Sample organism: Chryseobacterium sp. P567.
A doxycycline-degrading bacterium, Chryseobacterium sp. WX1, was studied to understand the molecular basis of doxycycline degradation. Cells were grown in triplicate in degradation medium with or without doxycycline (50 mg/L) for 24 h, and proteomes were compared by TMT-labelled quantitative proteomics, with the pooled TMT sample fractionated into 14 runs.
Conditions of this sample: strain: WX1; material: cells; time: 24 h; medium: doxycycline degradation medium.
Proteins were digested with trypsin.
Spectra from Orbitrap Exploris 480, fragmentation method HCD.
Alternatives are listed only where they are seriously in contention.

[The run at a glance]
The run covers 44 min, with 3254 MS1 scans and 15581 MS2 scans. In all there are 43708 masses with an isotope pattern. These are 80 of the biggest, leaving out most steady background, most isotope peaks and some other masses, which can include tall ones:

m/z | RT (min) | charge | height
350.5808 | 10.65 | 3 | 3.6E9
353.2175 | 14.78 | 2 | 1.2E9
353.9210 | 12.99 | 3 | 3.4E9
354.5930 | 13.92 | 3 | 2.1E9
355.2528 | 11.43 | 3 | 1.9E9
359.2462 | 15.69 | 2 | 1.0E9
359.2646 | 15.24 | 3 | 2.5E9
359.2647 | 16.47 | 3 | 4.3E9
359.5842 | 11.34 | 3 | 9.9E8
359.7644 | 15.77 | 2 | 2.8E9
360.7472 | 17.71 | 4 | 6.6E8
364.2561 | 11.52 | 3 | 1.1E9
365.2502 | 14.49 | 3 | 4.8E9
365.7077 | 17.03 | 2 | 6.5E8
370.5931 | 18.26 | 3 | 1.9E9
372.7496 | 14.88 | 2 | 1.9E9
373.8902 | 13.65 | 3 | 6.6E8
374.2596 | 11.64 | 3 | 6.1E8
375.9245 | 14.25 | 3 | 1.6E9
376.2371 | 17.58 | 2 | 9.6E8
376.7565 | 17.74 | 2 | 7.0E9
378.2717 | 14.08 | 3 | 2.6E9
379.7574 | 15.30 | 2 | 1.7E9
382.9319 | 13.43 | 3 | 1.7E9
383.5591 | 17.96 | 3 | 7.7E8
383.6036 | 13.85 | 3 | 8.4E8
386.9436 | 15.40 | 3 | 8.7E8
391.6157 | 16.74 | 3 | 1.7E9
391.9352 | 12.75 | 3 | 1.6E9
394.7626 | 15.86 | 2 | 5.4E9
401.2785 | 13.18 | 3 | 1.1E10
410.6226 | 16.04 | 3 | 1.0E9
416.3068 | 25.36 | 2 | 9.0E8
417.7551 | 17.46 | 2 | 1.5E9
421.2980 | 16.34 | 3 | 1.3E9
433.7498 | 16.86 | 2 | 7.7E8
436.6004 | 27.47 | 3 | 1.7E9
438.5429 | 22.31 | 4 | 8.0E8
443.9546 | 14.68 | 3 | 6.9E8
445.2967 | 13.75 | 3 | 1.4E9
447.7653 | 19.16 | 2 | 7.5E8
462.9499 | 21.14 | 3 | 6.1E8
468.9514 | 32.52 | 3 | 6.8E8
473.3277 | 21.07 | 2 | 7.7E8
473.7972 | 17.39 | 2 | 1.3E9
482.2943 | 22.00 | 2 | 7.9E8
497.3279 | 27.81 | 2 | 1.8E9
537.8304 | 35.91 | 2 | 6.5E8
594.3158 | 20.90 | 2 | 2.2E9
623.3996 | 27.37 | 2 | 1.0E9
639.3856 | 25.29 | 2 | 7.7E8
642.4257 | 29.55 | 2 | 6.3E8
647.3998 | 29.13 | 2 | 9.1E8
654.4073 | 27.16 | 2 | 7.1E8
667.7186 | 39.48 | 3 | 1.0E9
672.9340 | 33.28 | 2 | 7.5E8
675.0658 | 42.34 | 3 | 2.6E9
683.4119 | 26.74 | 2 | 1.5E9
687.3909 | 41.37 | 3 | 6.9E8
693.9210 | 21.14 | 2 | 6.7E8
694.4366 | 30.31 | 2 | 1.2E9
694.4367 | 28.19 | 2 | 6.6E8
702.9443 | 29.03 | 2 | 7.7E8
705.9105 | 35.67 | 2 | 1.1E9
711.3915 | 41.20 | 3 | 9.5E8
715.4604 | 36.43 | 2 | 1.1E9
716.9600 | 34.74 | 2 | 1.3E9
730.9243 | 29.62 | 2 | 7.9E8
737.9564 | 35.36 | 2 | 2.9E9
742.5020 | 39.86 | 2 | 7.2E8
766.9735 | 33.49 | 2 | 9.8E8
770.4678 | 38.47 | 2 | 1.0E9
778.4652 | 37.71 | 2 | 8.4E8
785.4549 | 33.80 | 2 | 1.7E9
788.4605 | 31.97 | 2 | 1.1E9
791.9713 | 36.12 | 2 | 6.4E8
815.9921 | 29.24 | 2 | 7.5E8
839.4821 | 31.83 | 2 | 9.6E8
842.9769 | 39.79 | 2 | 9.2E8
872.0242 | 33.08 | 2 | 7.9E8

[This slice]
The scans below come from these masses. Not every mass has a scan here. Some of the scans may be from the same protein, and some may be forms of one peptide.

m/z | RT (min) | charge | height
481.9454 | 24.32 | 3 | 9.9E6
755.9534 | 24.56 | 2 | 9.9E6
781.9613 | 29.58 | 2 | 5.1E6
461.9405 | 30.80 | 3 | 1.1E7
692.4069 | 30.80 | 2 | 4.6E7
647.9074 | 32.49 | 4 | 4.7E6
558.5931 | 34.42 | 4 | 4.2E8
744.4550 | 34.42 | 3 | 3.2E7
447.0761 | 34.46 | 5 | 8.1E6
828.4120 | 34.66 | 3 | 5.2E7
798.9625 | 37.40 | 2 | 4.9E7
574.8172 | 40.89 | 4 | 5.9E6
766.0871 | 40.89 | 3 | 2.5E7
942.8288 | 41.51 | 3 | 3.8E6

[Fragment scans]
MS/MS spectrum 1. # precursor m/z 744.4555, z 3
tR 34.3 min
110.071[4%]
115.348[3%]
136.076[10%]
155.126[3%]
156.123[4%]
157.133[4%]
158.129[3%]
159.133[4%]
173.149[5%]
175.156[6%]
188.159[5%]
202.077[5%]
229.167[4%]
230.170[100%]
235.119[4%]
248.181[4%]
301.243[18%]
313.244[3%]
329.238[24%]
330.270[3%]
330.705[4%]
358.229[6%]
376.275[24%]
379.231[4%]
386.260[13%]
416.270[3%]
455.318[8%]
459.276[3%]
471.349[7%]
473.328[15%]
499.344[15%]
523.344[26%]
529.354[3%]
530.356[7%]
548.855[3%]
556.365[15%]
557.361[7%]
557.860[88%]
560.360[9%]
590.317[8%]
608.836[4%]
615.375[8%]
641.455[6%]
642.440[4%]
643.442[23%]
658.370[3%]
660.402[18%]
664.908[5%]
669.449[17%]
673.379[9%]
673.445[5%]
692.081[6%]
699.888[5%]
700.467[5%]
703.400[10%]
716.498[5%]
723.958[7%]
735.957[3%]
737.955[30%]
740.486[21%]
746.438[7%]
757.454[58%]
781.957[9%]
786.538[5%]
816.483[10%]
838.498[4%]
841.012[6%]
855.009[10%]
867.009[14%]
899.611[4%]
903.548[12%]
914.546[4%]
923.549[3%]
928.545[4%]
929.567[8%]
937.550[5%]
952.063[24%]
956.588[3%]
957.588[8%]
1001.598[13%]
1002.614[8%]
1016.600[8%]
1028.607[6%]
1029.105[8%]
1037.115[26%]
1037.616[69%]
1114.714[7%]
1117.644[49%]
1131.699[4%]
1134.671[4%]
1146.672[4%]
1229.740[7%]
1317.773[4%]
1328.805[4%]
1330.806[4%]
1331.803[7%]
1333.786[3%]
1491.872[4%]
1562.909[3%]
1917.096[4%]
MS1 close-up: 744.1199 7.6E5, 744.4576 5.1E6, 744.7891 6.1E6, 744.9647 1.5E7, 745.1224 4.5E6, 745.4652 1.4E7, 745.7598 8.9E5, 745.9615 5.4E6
Fragment ions:
| m/z | ion |
|---|---|
| 110.071 | Imm-H |
| 136.076 | Imm-Y |
| 230.170 | intact tag |
| 235.119 | internal PH |
| 301.243 | a1 |
| 329.238 | b1 |
| 330.705 | y3²⁺ |
| 376.275 | y1 |
| 379.231 | y4²⁺ |
| 386.260 | b2 |
| 455.318 | internal K(tmt)P |
| 471.349 | a3 |
| 499.344 | b3 |
| 523.344 | y2 |
| 556.365 | b4 |
| 557.860 | y5²⁺ |
| 615.375 | y6²⁺ |
| 641.455 | a5 |
| 660.402 | y3 |
| 664.908 | y7²⁺ |
| 669.449 | b5 |
| 737.955 | b10²⁺ |
| 740.486 | b6 |
| 746.438 | y8²⁺ |
| 757.454 | y4 |
| 781.957 | y9²⁺ |
| 838.498 | y10²⁺ |
| 855.009 | b12²⁺ |
| 867.009 | y11²⁺ |
| 903.548 | b7 |
| 914.546 | y12-H2O²⁺ |
| 923.549 | y12²⁺ |
| 928.545 | b13²⁺ |
| 952.063 | y13²⁺ |
| 1002.614 | b8 |
| 1114.714 | y5 |
| 1117.644 | b9 |
| 1229.740 | y6 |
| 1328.805 | y7 |
| 1491.872 | y8 |
| 1562.909 | y9 |
Peptide call: (tmt)-VGLGLAYVDK(tmt)PHFK(tmt) (confidence 99%)

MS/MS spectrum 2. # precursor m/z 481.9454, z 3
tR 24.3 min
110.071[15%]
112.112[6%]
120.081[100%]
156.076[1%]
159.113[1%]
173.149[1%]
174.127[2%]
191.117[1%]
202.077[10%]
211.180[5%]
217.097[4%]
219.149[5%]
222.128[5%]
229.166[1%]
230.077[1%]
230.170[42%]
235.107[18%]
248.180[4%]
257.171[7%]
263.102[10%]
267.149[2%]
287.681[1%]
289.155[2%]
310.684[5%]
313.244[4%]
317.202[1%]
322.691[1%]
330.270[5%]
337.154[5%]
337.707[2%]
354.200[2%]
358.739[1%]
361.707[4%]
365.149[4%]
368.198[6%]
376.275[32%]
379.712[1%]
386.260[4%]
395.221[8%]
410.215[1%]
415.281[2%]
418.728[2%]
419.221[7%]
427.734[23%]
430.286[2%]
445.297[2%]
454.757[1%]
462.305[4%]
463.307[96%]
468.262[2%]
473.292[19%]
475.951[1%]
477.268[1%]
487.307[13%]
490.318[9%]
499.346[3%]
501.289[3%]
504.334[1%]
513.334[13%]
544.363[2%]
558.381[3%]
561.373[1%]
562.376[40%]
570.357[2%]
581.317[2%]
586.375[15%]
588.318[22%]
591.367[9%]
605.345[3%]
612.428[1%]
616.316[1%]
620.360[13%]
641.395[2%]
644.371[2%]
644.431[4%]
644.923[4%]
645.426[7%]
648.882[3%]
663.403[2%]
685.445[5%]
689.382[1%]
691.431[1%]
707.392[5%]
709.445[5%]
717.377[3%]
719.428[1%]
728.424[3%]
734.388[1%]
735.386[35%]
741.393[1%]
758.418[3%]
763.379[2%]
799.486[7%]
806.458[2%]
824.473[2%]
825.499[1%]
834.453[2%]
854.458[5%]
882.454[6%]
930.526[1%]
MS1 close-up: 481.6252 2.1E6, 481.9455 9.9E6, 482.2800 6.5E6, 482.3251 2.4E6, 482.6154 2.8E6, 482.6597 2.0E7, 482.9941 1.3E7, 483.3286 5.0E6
Fragment ions:
| m/z | ion |
|---|---|
| 120.081 | Imm-F |
| 230.170 | intact tag |
| 235.107 | a2 |
| 263.102 | b2 |
| 310.684 | b3²⁺ |
| 368.198 | b4²⁺ |
| 376.275 | y1 |
| 445.297 | y2-H2O |
| 463.307 | y2 |
| 473.292 | internal DK(tmt) |
| 544.363 | y3-H2O |
| 562.376 | y3 |
| 588.318 | internal DK(tmt)D |
| 591.367 | y6²⁺ |
| 620.360 | b3 |
| 648.882 | y7²⁺ |
| 691.431 | y4-H2O |
| 707.392 | a4 |
| 709.445 | y4 |
| 717.377 | b4-H2O |
| 719.428 | internal K(tmt)DFV |
| 735.386 | b4 |
| 806.458 | y5-H2O |
| 824.473 | y5 |
| 854.458 | a5 |
| 882.454 | b5 |
Peptide call: FDK(tmt)DFVSK(tmt) (confidence 99%)

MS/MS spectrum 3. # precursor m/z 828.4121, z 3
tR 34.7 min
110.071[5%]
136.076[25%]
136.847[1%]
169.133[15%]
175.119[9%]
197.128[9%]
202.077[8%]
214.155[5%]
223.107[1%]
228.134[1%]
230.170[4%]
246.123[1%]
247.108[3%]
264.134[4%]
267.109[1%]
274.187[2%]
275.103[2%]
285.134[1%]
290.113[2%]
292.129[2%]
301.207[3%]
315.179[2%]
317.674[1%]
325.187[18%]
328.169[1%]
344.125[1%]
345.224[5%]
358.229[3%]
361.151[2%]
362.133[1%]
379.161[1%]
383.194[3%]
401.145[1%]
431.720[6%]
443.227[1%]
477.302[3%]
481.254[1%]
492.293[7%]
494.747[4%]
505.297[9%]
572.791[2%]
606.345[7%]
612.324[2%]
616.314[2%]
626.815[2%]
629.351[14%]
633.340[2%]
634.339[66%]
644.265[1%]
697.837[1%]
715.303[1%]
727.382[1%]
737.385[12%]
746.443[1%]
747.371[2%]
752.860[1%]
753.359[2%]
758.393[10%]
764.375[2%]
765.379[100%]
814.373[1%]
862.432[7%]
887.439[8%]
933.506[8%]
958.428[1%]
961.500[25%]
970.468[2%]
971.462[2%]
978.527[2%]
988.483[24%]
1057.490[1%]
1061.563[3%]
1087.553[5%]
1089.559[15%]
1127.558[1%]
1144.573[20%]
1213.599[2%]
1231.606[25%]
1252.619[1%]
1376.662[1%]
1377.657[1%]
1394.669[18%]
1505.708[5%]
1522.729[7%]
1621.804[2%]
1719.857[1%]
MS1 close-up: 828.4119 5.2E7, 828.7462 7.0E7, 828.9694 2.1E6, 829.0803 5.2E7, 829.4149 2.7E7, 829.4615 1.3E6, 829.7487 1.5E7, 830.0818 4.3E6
Fragment ions:
| m/z | ion |
|---|---|
| 110.071 | Imm-H |
| 136.076 | Imm-Y |
| 169.133 | internal PV-CO |
| 175.119 | y1 |
| 197.128 | internal PV |
| 228.134 | internal VQ |
| 230.170 | intact tag |
| 264.134 | internal QY-CO |
| 267.109 | internal EH |
| 274.187 | y2 |
| 285.134 | internal HF |
| 292.129 | internal QY |
| 301.207 | b1 |
| 315.179 | y5²⁺ |
| 325.187 | internal PVQ |
| 328.169 | internal MPV |
| 345.224 | y3 |
| 358.229 | b2 |
| 361.151 | internal QYS-H2O |
| 379.161 | internal QYS |
| 477.302 | a3 |
| 492.293 | y4 |
| 494.747 | y8²⁺ |
| 505.297 | b3 |
| 572.791 | y10²⁺ |
| 606.345 | a4 |
| 612.324 | y5-NH3 |
| 629.351 | y5 |
| 634.339 | b4 |
| 697.837 | y12²⁺ |
| 737.385 | a5 |
| 747.371 | b5-H2O |
| 752.860 | y13-H2O²⁺ |
| 753.359 | y13-NH3²⁺ |
| 758.393 | y6 |
| 765.379 | b5 |
| 862.432 | b6 |
| 887.439 | y7 |
| 933.506 | a7 |
| 961.500 | b7 |
| 970.468 | y8-H2O |
| 971.462 | y8-NH3 |
| 988.483 | y8 |
| 1061.563 | a8 |
| 1087.553 | y9 |
| 1089.559 | b8 |
| 1144.573 | y10 |
| 1213.599 | y11-H2O |
| 1231.606 | y11 |
| 1252.619 | b9 |
| 1376.662 | y12-H2O |
| 1377.657 | y12-H2O 13C |
| 1394.669 | y12 |
| 1505.708 | y13-NH3 |
| 1522.729 | y13 |
| 1621.804 | y14 |
Peptide call: (tmt)-AGFEMPVQYSGVTEEHFAVR (confidence 99%)

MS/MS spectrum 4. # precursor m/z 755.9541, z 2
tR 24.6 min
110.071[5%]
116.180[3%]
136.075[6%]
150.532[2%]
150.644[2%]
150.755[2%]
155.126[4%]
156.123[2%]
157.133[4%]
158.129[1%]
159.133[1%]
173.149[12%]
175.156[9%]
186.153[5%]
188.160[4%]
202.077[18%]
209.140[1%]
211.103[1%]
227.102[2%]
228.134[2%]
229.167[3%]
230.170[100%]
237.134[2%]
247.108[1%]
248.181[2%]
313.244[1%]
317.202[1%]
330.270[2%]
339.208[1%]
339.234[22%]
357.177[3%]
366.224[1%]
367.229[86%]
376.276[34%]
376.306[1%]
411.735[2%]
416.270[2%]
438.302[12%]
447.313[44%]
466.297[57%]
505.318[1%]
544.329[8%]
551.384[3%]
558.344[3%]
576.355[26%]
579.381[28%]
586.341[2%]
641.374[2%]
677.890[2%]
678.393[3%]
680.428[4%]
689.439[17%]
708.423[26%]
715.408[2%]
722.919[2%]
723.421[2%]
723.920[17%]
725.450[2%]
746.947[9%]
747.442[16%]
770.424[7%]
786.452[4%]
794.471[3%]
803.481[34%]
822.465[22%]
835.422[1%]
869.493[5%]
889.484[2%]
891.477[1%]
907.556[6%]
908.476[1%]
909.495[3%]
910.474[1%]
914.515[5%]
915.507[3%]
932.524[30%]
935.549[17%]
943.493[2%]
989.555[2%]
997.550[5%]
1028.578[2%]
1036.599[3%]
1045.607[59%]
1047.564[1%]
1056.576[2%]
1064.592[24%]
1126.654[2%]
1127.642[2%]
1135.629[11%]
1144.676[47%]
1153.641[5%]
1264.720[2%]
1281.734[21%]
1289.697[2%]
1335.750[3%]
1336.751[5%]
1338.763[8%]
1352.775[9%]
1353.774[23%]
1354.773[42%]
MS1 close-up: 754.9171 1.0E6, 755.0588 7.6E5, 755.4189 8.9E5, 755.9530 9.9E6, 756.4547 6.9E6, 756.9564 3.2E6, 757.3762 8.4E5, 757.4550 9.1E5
Fragment ions:
| m/z | ion |
|---|---|
| 110.071 | Imm-H |
| 228.134 | internal NL |
| 230.170 | intact tag |
| 339.234 | a1 |
| 357.177 | internal LEN |
| 367.229 | b1 |
| 376.276 | y1 |
| 411.735 | b5²⁺ |
| 438.302 | a2 |
| 447.313 | y2 |
| 466.297 | b2 |
| 551.384 | a3 |
| 558.344 | y3-H2O |
| 576.355 | y3 |
| 579.381 | b3 |
| 680.428 | a4 |
| 689.439 | y4 |
| 708.423 | b4 |
| 746.947 | precursor-H2O²⁺ |
| 747.442 | precursor-NH3²⁺ |
| 786.452 | y5-NH3 |
| 794.471 | a5 |
| 803.481 | y5 |
| 822.465 | b5 |
| 907.556 | a6 |
| 914.515 | y6-H2O |
| 932.524 | y6 |
| 935.549 | b6 |
| 1028.578 | y7-NH3 |
| 1036.599 | a7 |
| 1045.607 | y7 |
| 1047.564 | b7-NH3 |
| 1064.592 | b7 |
| 1127.642 | y8-NH3 |
| 1135.629 | b8 |
| 1144.676 | y8 |
Peptide call: (tmt)-HVLENLEAK(tmt) (confidence 99%)

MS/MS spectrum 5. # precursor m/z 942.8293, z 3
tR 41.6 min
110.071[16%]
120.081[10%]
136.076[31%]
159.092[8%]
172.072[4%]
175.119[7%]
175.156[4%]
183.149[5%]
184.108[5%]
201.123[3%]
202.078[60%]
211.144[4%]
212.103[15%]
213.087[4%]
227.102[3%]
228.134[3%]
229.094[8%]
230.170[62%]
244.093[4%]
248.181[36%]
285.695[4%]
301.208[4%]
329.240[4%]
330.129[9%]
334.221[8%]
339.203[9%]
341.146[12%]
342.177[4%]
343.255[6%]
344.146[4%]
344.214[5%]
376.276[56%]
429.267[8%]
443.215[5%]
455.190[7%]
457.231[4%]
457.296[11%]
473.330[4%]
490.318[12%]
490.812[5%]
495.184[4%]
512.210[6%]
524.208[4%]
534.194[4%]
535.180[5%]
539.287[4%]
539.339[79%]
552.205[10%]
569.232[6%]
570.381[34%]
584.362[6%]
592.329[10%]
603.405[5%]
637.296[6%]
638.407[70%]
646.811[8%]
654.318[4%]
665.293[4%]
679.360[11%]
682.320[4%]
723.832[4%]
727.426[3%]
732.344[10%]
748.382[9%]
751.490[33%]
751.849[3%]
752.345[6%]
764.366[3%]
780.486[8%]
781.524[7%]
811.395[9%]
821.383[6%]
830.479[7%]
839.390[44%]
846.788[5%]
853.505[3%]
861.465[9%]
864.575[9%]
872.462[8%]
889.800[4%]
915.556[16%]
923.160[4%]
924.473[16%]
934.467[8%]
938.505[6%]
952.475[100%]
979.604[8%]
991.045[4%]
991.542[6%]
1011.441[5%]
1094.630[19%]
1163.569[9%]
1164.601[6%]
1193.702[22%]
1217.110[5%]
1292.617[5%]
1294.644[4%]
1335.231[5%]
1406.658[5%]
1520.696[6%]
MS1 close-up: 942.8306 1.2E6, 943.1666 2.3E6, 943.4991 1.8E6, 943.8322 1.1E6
Fragment ions:
| m/z | ion |
|---|---|
| 136.076 | Imm-Y |
| 172.072 | internal NG |
| 183.149 | internal LP-CO |
| 184.108 | internal PN-CO |
| 211.144 | internal LP |
| 212.103 | internal PN |
| 228.134 | internal GGI |
| 229.094 | internal NGG |
| 230.170 | intact tag |
| 244.093 | internal NE |
| 301.208 | b1 |
| 330.129 | internal VDD |
| 341.146 | internal PNE |
| 342.177 | internal NGGI |
| 344.146 | internal DDL |
| 376.276 | y1 |
| 429.267 | b2 |
| 443.215 | internal IVDD |
| 455.190 | internal PNEN |
| 457.231 | internal DDLI |
| 512.210 | internal PNENG |
| 539.339 | y2 |
| 569.232 | internal PNENGG |
| 592.329 | b3 |
| 638.407 | y3 |
| 679.360 | b4 |
| 751.490 | y4 |
| 811.395 | a5 |
| 821.383 | b5-H2O |
| 839.390 | b5 |
| 864.575 | y5 |
| 934.467 | b6-H2O |
| 952.475 | b6 |
| 979.604 | y6 |
| 1094.630 | y7 |
| 1163.569 | b8 |
| 1193.702 | y8 |
| 1292.617 | b9 |
| 1406.658 | b10 |
| 1520.696 | b12 |
Peptide call: (tmt)-AQYSC(cam)LPNENGGIVDDLIVYK(tmt) (confidence 99%)

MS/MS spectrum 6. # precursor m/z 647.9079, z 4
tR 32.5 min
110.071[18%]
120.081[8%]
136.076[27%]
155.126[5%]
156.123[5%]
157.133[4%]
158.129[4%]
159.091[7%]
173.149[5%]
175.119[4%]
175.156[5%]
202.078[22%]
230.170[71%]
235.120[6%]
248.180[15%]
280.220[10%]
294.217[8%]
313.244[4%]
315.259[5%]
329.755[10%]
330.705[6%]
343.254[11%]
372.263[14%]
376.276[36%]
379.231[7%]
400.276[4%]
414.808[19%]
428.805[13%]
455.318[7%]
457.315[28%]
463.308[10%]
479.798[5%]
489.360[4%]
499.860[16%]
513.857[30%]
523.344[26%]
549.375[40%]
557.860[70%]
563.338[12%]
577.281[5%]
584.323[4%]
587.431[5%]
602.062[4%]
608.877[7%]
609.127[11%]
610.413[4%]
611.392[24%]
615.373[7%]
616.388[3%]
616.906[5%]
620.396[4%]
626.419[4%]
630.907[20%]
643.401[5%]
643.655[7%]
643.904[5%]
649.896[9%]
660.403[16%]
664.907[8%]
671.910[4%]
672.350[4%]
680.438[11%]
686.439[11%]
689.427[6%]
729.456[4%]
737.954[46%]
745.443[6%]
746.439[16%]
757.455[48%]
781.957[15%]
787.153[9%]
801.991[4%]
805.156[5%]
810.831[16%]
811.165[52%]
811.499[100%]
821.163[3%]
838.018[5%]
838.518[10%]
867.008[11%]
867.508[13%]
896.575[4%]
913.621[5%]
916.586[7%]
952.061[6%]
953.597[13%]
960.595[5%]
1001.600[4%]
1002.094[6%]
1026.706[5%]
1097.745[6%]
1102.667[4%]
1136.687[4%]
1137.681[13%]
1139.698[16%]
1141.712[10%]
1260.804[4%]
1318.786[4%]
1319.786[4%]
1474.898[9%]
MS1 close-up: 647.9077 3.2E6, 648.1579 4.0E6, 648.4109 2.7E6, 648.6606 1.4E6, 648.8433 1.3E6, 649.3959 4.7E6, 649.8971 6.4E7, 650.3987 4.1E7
Relative to scan 1, the neutral mass is about 357.26 Da heavier. The peaks in common include that scan's y4²⁺, y5²⁺, y6²⁺, y7²⁺, y8²⁺, y9²⁺, y11²⁺ and y13²⁺. Moved by the same mass: that scan's b4 to 913.621 (b5 here), b5 to 1026.706 (b6 here), b6 to 1097.745 (b7 here), b7 to 1260.804 (b8 here), b9 to 1474.898 (b10 here).
Fragment ions:
| m/z | ion |
|---|---|
| 110.071 | Imm-H |
| 120.081 | Imm-F |
| 136.076 | Imm-Y |
| 230.170 | intact tag |
| 235.120 | internal PH |
| 294.217 | b1²⁺ |
| 330.705 | y3²⁺ |
| 372.263 | b3²⁺ |
| 376.276 | y1 |
| 379.231 | y4²⁺ |
| 428.805 | b4²⁺ |
| 455.318 | internal K(tmt)P |
| 457.315 | b5²⁺ |
| 513.857 | b6²⁺ |
| 523.344 | y2 |
| 549.375 | b7²⁺ |
| 557.860 | y5²⁺ |
| 587.431 | b1 |
| 611.392 | b11³⁺ |
| 615.373 | y6²⁺ |
| 630.907 | b8²⁺ |
| 643.401 | precursor-H2O⁴⁺ |
| 643.655 | precursor-NH3⁴⁺ |
| 643.904 | precursor-NH3⁴⁺ 13C |
| 660.403 | y3 |
| 664.907 | y7²⁺ |
| 680.438 | b9²⁺ |
| 689.427 | b13³⁺ |
| 737.954 | b10²⁺ |
| 746.439 | y8²⁺ |
| 757.455 | y4 |
| 781.957 | y9²⁺ |
| 867.008 | y11²⁺ |
| 867.508 | y11²⁺ 13C |
| 913.621 | b5 |
| 916.586 | b11²⁺ |
| 952.061 | y13²⁺ |
| 1001.600 | y14²⁺ |
| 1002.094 | y14²⁺ 13C |
| 1026.706 | b6 |
| 1097.745 | b7 |
| 1260.804 | b8 |
| 1474.898 | b10 |
Peptide call: (tmt)-K(tmt)VGLGLAYVDK(tmt)PHFK(tmt) (confidence 99%)

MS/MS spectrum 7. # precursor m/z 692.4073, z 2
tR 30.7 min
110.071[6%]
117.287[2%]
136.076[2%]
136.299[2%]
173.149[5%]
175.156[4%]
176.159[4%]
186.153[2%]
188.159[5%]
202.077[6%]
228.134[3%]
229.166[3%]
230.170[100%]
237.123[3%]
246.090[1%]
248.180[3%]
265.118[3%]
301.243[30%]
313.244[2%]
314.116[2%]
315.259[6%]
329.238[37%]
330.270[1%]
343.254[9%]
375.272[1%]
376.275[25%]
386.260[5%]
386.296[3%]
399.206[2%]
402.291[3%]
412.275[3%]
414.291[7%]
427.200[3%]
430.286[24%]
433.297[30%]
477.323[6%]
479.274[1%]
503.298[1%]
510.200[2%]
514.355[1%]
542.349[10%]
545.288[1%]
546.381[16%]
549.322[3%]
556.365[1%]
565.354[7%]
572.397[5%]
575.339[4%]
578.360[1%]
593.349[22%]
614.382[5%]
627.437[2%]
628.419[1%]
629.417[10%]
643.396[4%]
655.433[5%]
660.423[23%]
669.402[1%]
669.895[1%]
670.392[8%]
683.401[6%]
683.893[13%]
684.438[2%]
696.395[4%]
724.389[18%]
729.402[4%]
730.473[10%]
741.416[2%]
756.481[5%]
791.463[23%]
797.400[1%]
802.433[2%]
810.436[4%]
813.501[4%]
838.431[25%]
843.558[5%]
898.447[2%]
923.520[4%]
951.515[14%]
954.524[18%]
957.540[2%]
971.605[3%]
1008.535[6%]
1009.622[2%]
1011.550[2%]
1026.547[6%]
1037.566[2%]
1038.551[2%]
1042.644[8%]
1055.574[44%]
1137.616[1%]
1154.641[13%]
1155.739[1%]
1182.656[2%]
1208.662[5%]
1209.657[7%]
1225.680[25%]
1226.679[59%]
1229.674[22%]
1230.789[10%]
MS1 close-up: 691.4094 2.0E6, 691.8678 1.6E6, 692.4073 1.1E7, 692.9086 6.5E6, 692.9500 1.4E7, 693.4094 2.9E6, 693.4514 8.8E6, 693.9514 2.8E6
Fragment ions:
| m/z | ion |
|---|---|
| 136.076 | Imm-Y |
| 228.134 | internal NL |
| 230.170 | intact tag |
| 237.123 | internal TY-CO |
| 246.090 | internal MN |
| 265.118 | internal TY |
| 301.243 | a1 |
| 329.238 | b1 |
| 376.275 | y1 |
| 402.291 | a2 |
| 412.275 | b2-H2O |
| 430.286 | b2 |
| 433.297 | y2 |
| 510.200 | internal TYMN |
| 546.381 | y3 |
| 565.354 | a3 |
| 575.339 | b3-H2O |
| 593.349 | b3 |
| 643.396 | y4-NH3 |
| 660.423 | y4 |
| 683.401 | precursor-H2O²⁺ |
| 683.893 | precursor-NH3²⁺ |
| 696.395 | a4 |
| 724.389 | b4 |
| 791.463 | y5 |
| 810.436 | a5 |
| 838.431 | b5 |
| 923.520 | a6 |
| 951.515 | b6 |
| 954.524 | y6 |
| 1008.535 | b7 |
| 1037.566 | y7-H2O |
| 1038.551 | y7-NH3 |
| 1055.574 | y7 |
Peptide call: (tmt)-VTYMNLGK(tmt) (confidence 99%)

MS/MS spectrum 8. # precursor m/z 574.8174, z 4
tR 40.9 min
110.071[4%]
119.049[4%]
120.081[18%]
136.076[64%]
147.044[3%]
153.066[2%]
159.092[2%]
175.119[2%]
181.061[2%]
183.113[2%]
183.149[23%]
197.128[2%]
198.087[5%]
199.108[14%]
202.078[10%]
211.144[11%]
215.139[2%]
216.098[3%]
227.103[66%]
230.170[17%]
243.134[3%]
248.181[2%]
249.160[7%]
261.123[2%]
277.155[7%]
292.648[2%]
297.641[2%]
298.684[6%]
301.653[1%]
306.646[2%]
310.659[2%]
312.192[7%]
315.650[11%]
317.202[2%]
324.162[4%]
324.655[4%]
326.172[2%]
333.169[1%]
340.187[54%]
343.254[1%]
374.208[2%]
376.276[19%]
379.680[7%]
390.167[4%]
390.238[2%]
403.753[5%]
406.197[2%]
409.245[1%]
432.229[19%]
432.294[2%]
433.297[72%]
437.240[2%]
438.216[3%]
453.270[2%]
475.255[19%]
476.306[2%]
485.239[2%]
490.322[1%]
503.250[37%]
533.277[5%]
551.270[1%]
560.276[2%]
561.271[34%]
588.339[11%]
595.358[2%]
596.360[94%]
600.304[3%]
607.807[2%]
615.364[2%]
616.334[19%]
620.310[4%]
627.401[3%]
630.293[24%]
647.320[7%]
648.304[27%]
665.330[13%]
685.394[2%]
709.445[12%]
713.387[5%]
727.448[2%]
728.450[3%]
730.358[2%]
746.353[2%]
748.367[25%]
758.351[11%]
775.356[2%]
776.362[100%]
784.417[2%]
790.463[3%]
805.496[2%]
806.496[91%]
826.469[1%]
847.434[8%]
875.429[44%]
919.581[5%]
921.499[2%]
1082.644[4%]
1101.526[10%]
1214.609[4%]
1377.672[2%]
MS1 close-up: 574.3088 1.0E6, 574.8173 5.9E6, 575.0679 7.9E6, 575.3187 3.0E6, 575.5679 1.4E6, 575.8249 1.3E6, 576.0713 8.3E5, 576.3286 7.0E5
Fragment ions:
| m/z | ion |
|---|---|
| 136.076 | Imm-Y |
| 183.149 | internal IP-CO |
| 197.128 | internal VP |
| 198.087 | internal SQ-H2O |
| 199.108 | internal PE-CO |
| 211.144 | internal IP |
| 215.139 | internal EI-CO |
| 216.098 | internal SQ |
| 227.103 | internal PE |
| 230.170 | intact tag |
| 243.134 | internal EI |
| 249.160 | internal IY-CO |
| 277.155 | internal IY |
| 298.684 | y3²⁺ |
| 317.202 | b1 |
| 326.172 | internal VPE |
| 340.187 | internal PEI |
| 374.208 | internal YIP |
| 376.276 | y1 |
| 390.238 | internal IYI |
| 403.753 | y5²⁺ |
| 406.197 | internal EIY |
| 432.229 | b2 |
| 433.297 | y2 |
| 503.250 | internal PEIY |
| 533.277 | a3 |
| 561.271 | b3 |
| 596.360 | y3 |
| 616.334 | internal PEIYI |
| 620.310 | a4 |
| 630.293 | b4-H2O |
| 648.304 | b4 |
| 709.445 | y4 |
| 713.387 | internal PEIYIP |
| 748.367 | a5 |
| 758.351 | b5-H2O |
| 776.362 | b5 |
| 806.496 | y5 |
| 847.434 | a6 |
| 875.429 | b6 |
| 919.581 | y6 |
| 1082.644 | y7 |
| 1101.526 | b8 |
| 1214.609 | b9 |
| 1377.672 | b10 |
Peptide call: (tmt)-SDESQVPEIYIPIYGK(tmt) (confidence 99%)

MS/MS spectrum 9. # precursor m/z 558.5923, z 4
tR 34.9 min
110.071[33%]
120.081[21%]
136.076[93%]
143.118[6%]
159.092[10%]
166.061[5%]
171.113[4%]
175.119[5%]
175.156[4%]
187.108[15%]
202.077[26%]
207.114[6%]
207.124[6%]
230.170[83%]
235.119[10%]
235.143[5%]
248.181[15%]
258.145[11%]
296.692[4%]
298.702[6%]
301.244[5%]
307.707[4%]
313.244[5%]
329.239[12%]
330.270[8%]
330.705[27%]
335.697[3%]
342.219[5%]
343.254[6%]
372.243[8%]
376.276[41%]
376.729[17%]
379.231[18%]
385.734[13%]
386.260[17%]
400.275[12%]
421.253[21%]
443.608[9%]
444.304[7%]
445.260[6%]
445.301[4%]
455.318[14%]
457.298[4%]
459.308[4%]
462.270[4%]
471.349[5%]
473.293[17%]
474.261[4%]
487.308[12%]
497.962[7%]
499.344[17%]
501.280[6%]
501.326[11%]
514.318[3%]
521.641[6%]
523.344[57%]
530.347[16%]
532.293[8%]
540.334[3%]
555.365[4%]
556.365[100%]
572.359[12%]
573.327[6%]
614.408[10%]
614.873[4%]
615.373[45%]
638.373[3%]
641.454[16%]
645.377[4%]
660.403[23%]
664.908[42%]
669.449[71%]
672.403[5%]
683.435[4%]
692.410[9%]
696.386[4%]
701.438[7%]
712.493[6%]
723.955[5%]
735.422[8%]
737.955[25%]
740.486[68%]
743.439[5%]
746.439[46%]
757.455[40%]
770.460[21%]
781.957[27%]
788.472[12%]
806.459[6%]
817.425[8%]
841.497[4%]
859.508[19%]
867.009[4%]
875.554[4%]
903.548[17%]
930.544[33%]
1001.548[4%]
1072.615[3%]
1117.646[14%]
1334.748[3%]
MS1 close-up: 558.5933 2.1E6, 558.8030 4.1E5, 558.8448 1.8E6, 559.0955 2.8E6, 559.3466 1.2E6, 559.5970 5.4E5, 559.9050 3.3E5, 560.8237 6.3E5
The same neutral mass as scan 1, at another charge. Shared peaks include that scan's y3²⁺, y4, y4²⁺, y6²⁺, y7²⁺, y8²⁺, y9²⁺ and y11²⁺.
Fragment ions:
| m/z | ion |
|---|---|
| 110.071 | Imm-H |
| 120.081 | Imm-F |
| 136.076 | Imm-Y |
| 143.118 | internal GL-CO |
| 171.113 | internal GL |
| 207.124 | internal PH-CO |
| 230.170 | intact tag |
| 235.119 | internal PH |
| 301.244 | a1 |
| 329.239 | b1 |
| 330.705 | y3²⁺ |
| 372.243 | y5³⁺ |
| 376.276 | y1 |
| 379.231 | y4²⁺ |
| 386.260 | b2 |
| 443.608 | y7³⁺ |
| 455.318 | internal K(tmt)P |
| 471.349 | a3 |
| 473.293 | internal DK(tmt) |
| 497.962 | y8³⁺ |
| 499.344 | b3 |
| 521.641 | y9³⁺ |
| 523.344 | y2 |
| 556.365 | b4 |
| 572.359 | internal VDK(tmt) |
| 615.373 | y6²⁺ |
| 641.454 | a5 |
| 660.403 | y3 |
| 664.908 | y7²⁺ |
| 669.449 | b5 |
| 712.493 | a6 |
| 735.422 | internal YVDK(tmt) |
| 737.955 | b10²⁺ |
| 740.486 | b6 |
| 746.439 | y8²⁺ |
| 757.455 | y4 |
| 781.957 | y9²⁺ |
| 867.009 | y11²⁺ |
| 875.554 | a7 |
| 903.548 | b7 |
| 1117.646 | b9 |
Peptide call: (tmt)-VGLGLAYVDK(tmt)PHFK(tmt) (confidence 99%)

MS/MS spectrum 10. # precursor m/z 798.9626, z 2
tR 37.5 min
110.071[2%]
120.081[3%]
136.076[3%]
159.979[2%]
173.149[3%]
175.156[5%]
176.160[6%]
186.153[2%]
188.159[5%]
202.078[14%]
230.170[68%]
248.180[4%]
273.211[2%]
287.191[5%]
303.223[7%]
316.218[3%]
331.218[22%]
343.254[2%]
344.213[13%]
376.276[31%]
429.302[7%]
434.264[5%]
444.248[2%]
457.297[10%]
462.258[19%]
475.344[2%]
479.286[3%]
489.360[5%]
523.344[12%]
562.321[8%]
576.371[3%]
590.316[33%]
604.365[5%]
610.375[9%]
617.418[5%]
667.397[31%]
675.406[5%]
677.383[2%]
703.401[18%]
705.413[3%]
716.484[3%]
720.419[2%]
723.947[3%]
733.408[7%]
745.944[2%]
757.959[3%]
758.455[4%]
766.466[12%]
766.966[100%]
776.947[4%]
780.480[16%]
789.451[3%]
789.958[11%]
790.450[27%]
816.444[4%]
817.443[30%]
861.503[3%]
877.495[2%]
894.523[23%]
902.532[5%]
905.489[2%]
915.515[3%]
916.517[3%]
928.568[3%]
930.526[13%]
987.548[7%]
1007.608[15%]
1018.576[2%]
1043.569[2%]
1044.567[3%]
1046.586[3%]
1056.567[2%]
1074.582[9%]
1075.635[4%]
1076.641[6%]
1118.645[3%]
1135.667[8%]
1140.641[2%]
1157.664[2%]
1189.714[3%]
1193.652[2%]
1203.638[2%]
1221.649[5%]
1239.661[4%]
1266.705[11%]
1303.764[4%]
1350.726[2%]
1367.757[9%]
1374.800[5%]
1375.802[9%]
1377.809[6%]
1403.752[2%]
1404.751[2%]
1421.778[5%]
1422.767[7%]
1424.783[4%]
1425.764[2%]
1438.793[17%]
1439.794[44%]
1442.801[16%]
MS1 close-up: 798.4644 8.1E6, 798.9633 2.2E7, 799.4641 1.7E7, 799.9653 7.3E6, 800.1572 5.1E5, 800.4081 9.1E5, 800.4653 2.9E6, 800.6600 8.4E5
Fragment ions:
| m/z | ion |
|---|---|
| 120.081 | Imm-F |
| 230.170 | intact tag |
| 303.223 | a1 |
| 331.218 | b1 |
| 376.276 | y1 |
| 434.264 | a2 |
| 444.248 | b2-H2O |
| 462.258 | b2 |
| 523.344 | y2 |
| 562.321 | a3 |
| 590.316 | b3 |
| 610.375 | y3 |
| 667.397 | y4 |
| 675.406 | a4 |
| 703.401 | b4 |
| 780.480 | y5 |
| 789.451 | a5 |
| 789.958 | precursor-H2O²⁺ |
| 790.450 | precursor-NH3²⁺ |
| 817.443 | b5 |
| 877.495 | y6-NH3 |
| 894.523 | y6 |
| 902.532 | a6 |
| 930.526 | b6 |
| 987.548 | b7 |
| 1007.608 | y7 |
| 1046.586 | a8 |
| 1056.567 | b8-H2O |
| 1074.582 | b8 |
| 1118.645 | y8-NH3 |
| 1135.667 | y8 |
| 1193.652 | a9 |
| 1203.638 | b9-H2O |
| 1221.649 | b9 |
| 1266.705 | y9 |
Peptide call: (tmt)-TMQLNLGSFK(tmt) (confidence 99%)

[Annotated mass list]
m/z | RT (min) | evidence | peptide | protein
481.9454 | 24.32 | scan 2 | FDK(tmt)DFVSK(tmt) | gcvT
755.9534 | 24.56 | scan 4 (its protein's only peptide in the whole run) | (tmt)-HVLENLEAK(tmt) | Alpha/beta hydrolase (A0A411DHZ7) (rests on one peptide)
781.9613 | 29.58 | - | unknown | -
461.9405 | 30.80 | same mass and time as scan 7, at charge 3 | (tmt)-VTYMNLGK(tmt) | S9 family peptidase (A0A411DPV5)
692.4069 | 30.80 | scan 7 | (tmt)-VTYMNLGK(tmt) | S9 family peptidase (A0A411DPV5)
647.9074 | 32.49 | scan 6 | (tmt)-K(tmt)VGLGLAYVDK(tmt)PHFK(tmt) | gcvT
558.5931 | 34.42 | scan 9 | (tmt)-VGLGLAYVDK(tmt)PHFK(tmt) | gcvT
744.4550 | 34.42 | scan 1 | (tmt)-VGLGLAYVDK(tmt)PHFK(tmt) | gcvT
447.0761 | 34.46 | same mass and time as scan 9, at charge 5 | (tmt)-VGLGLAYVDK(tmt)PHFK(tmt) | gcvT
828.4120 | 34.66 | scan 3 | (tmt)-AGFEMPVQYSGVTEEHFAVR | gcvT
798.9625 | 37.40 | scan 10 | (tmt)-TMQLNLGSFK(tmt) | S9 family peptidase (A0A411DPV5)
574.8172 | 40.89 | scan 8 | (tmt)-SDESQVPEIYIPIYGK(tmt) | S9 family peptidase (A0A411DPV5)
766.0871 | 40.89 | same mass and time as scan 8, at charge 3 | (tmt)-SDESQVPEIYIPIYGK(tmt) | S9 family peptidase (A0A411DPV5)
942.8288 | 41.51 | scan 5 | (tmt)-AQYSC(cam)LPNENGGIVDDLIVYK(tmt) | gcvT

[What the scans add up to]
- Scans 1, 2, 3, 5, 6 and 9: 5 peptides of Aminomethyltransferase (gcvT, A0A411DM20, Chryseobacterium indologenes). These scans cover residues 21-40, 81-101, 260-267 and 320-334 of its 358 residues.
- Scans 7, 8 and 10: 3 peptides of S9 family peptidase (EU348_14890, A0A411DPV5, Chryseobacterium indologenes). These scans cover residues 200-215, 248-257 and 542-549 of its 709 residues.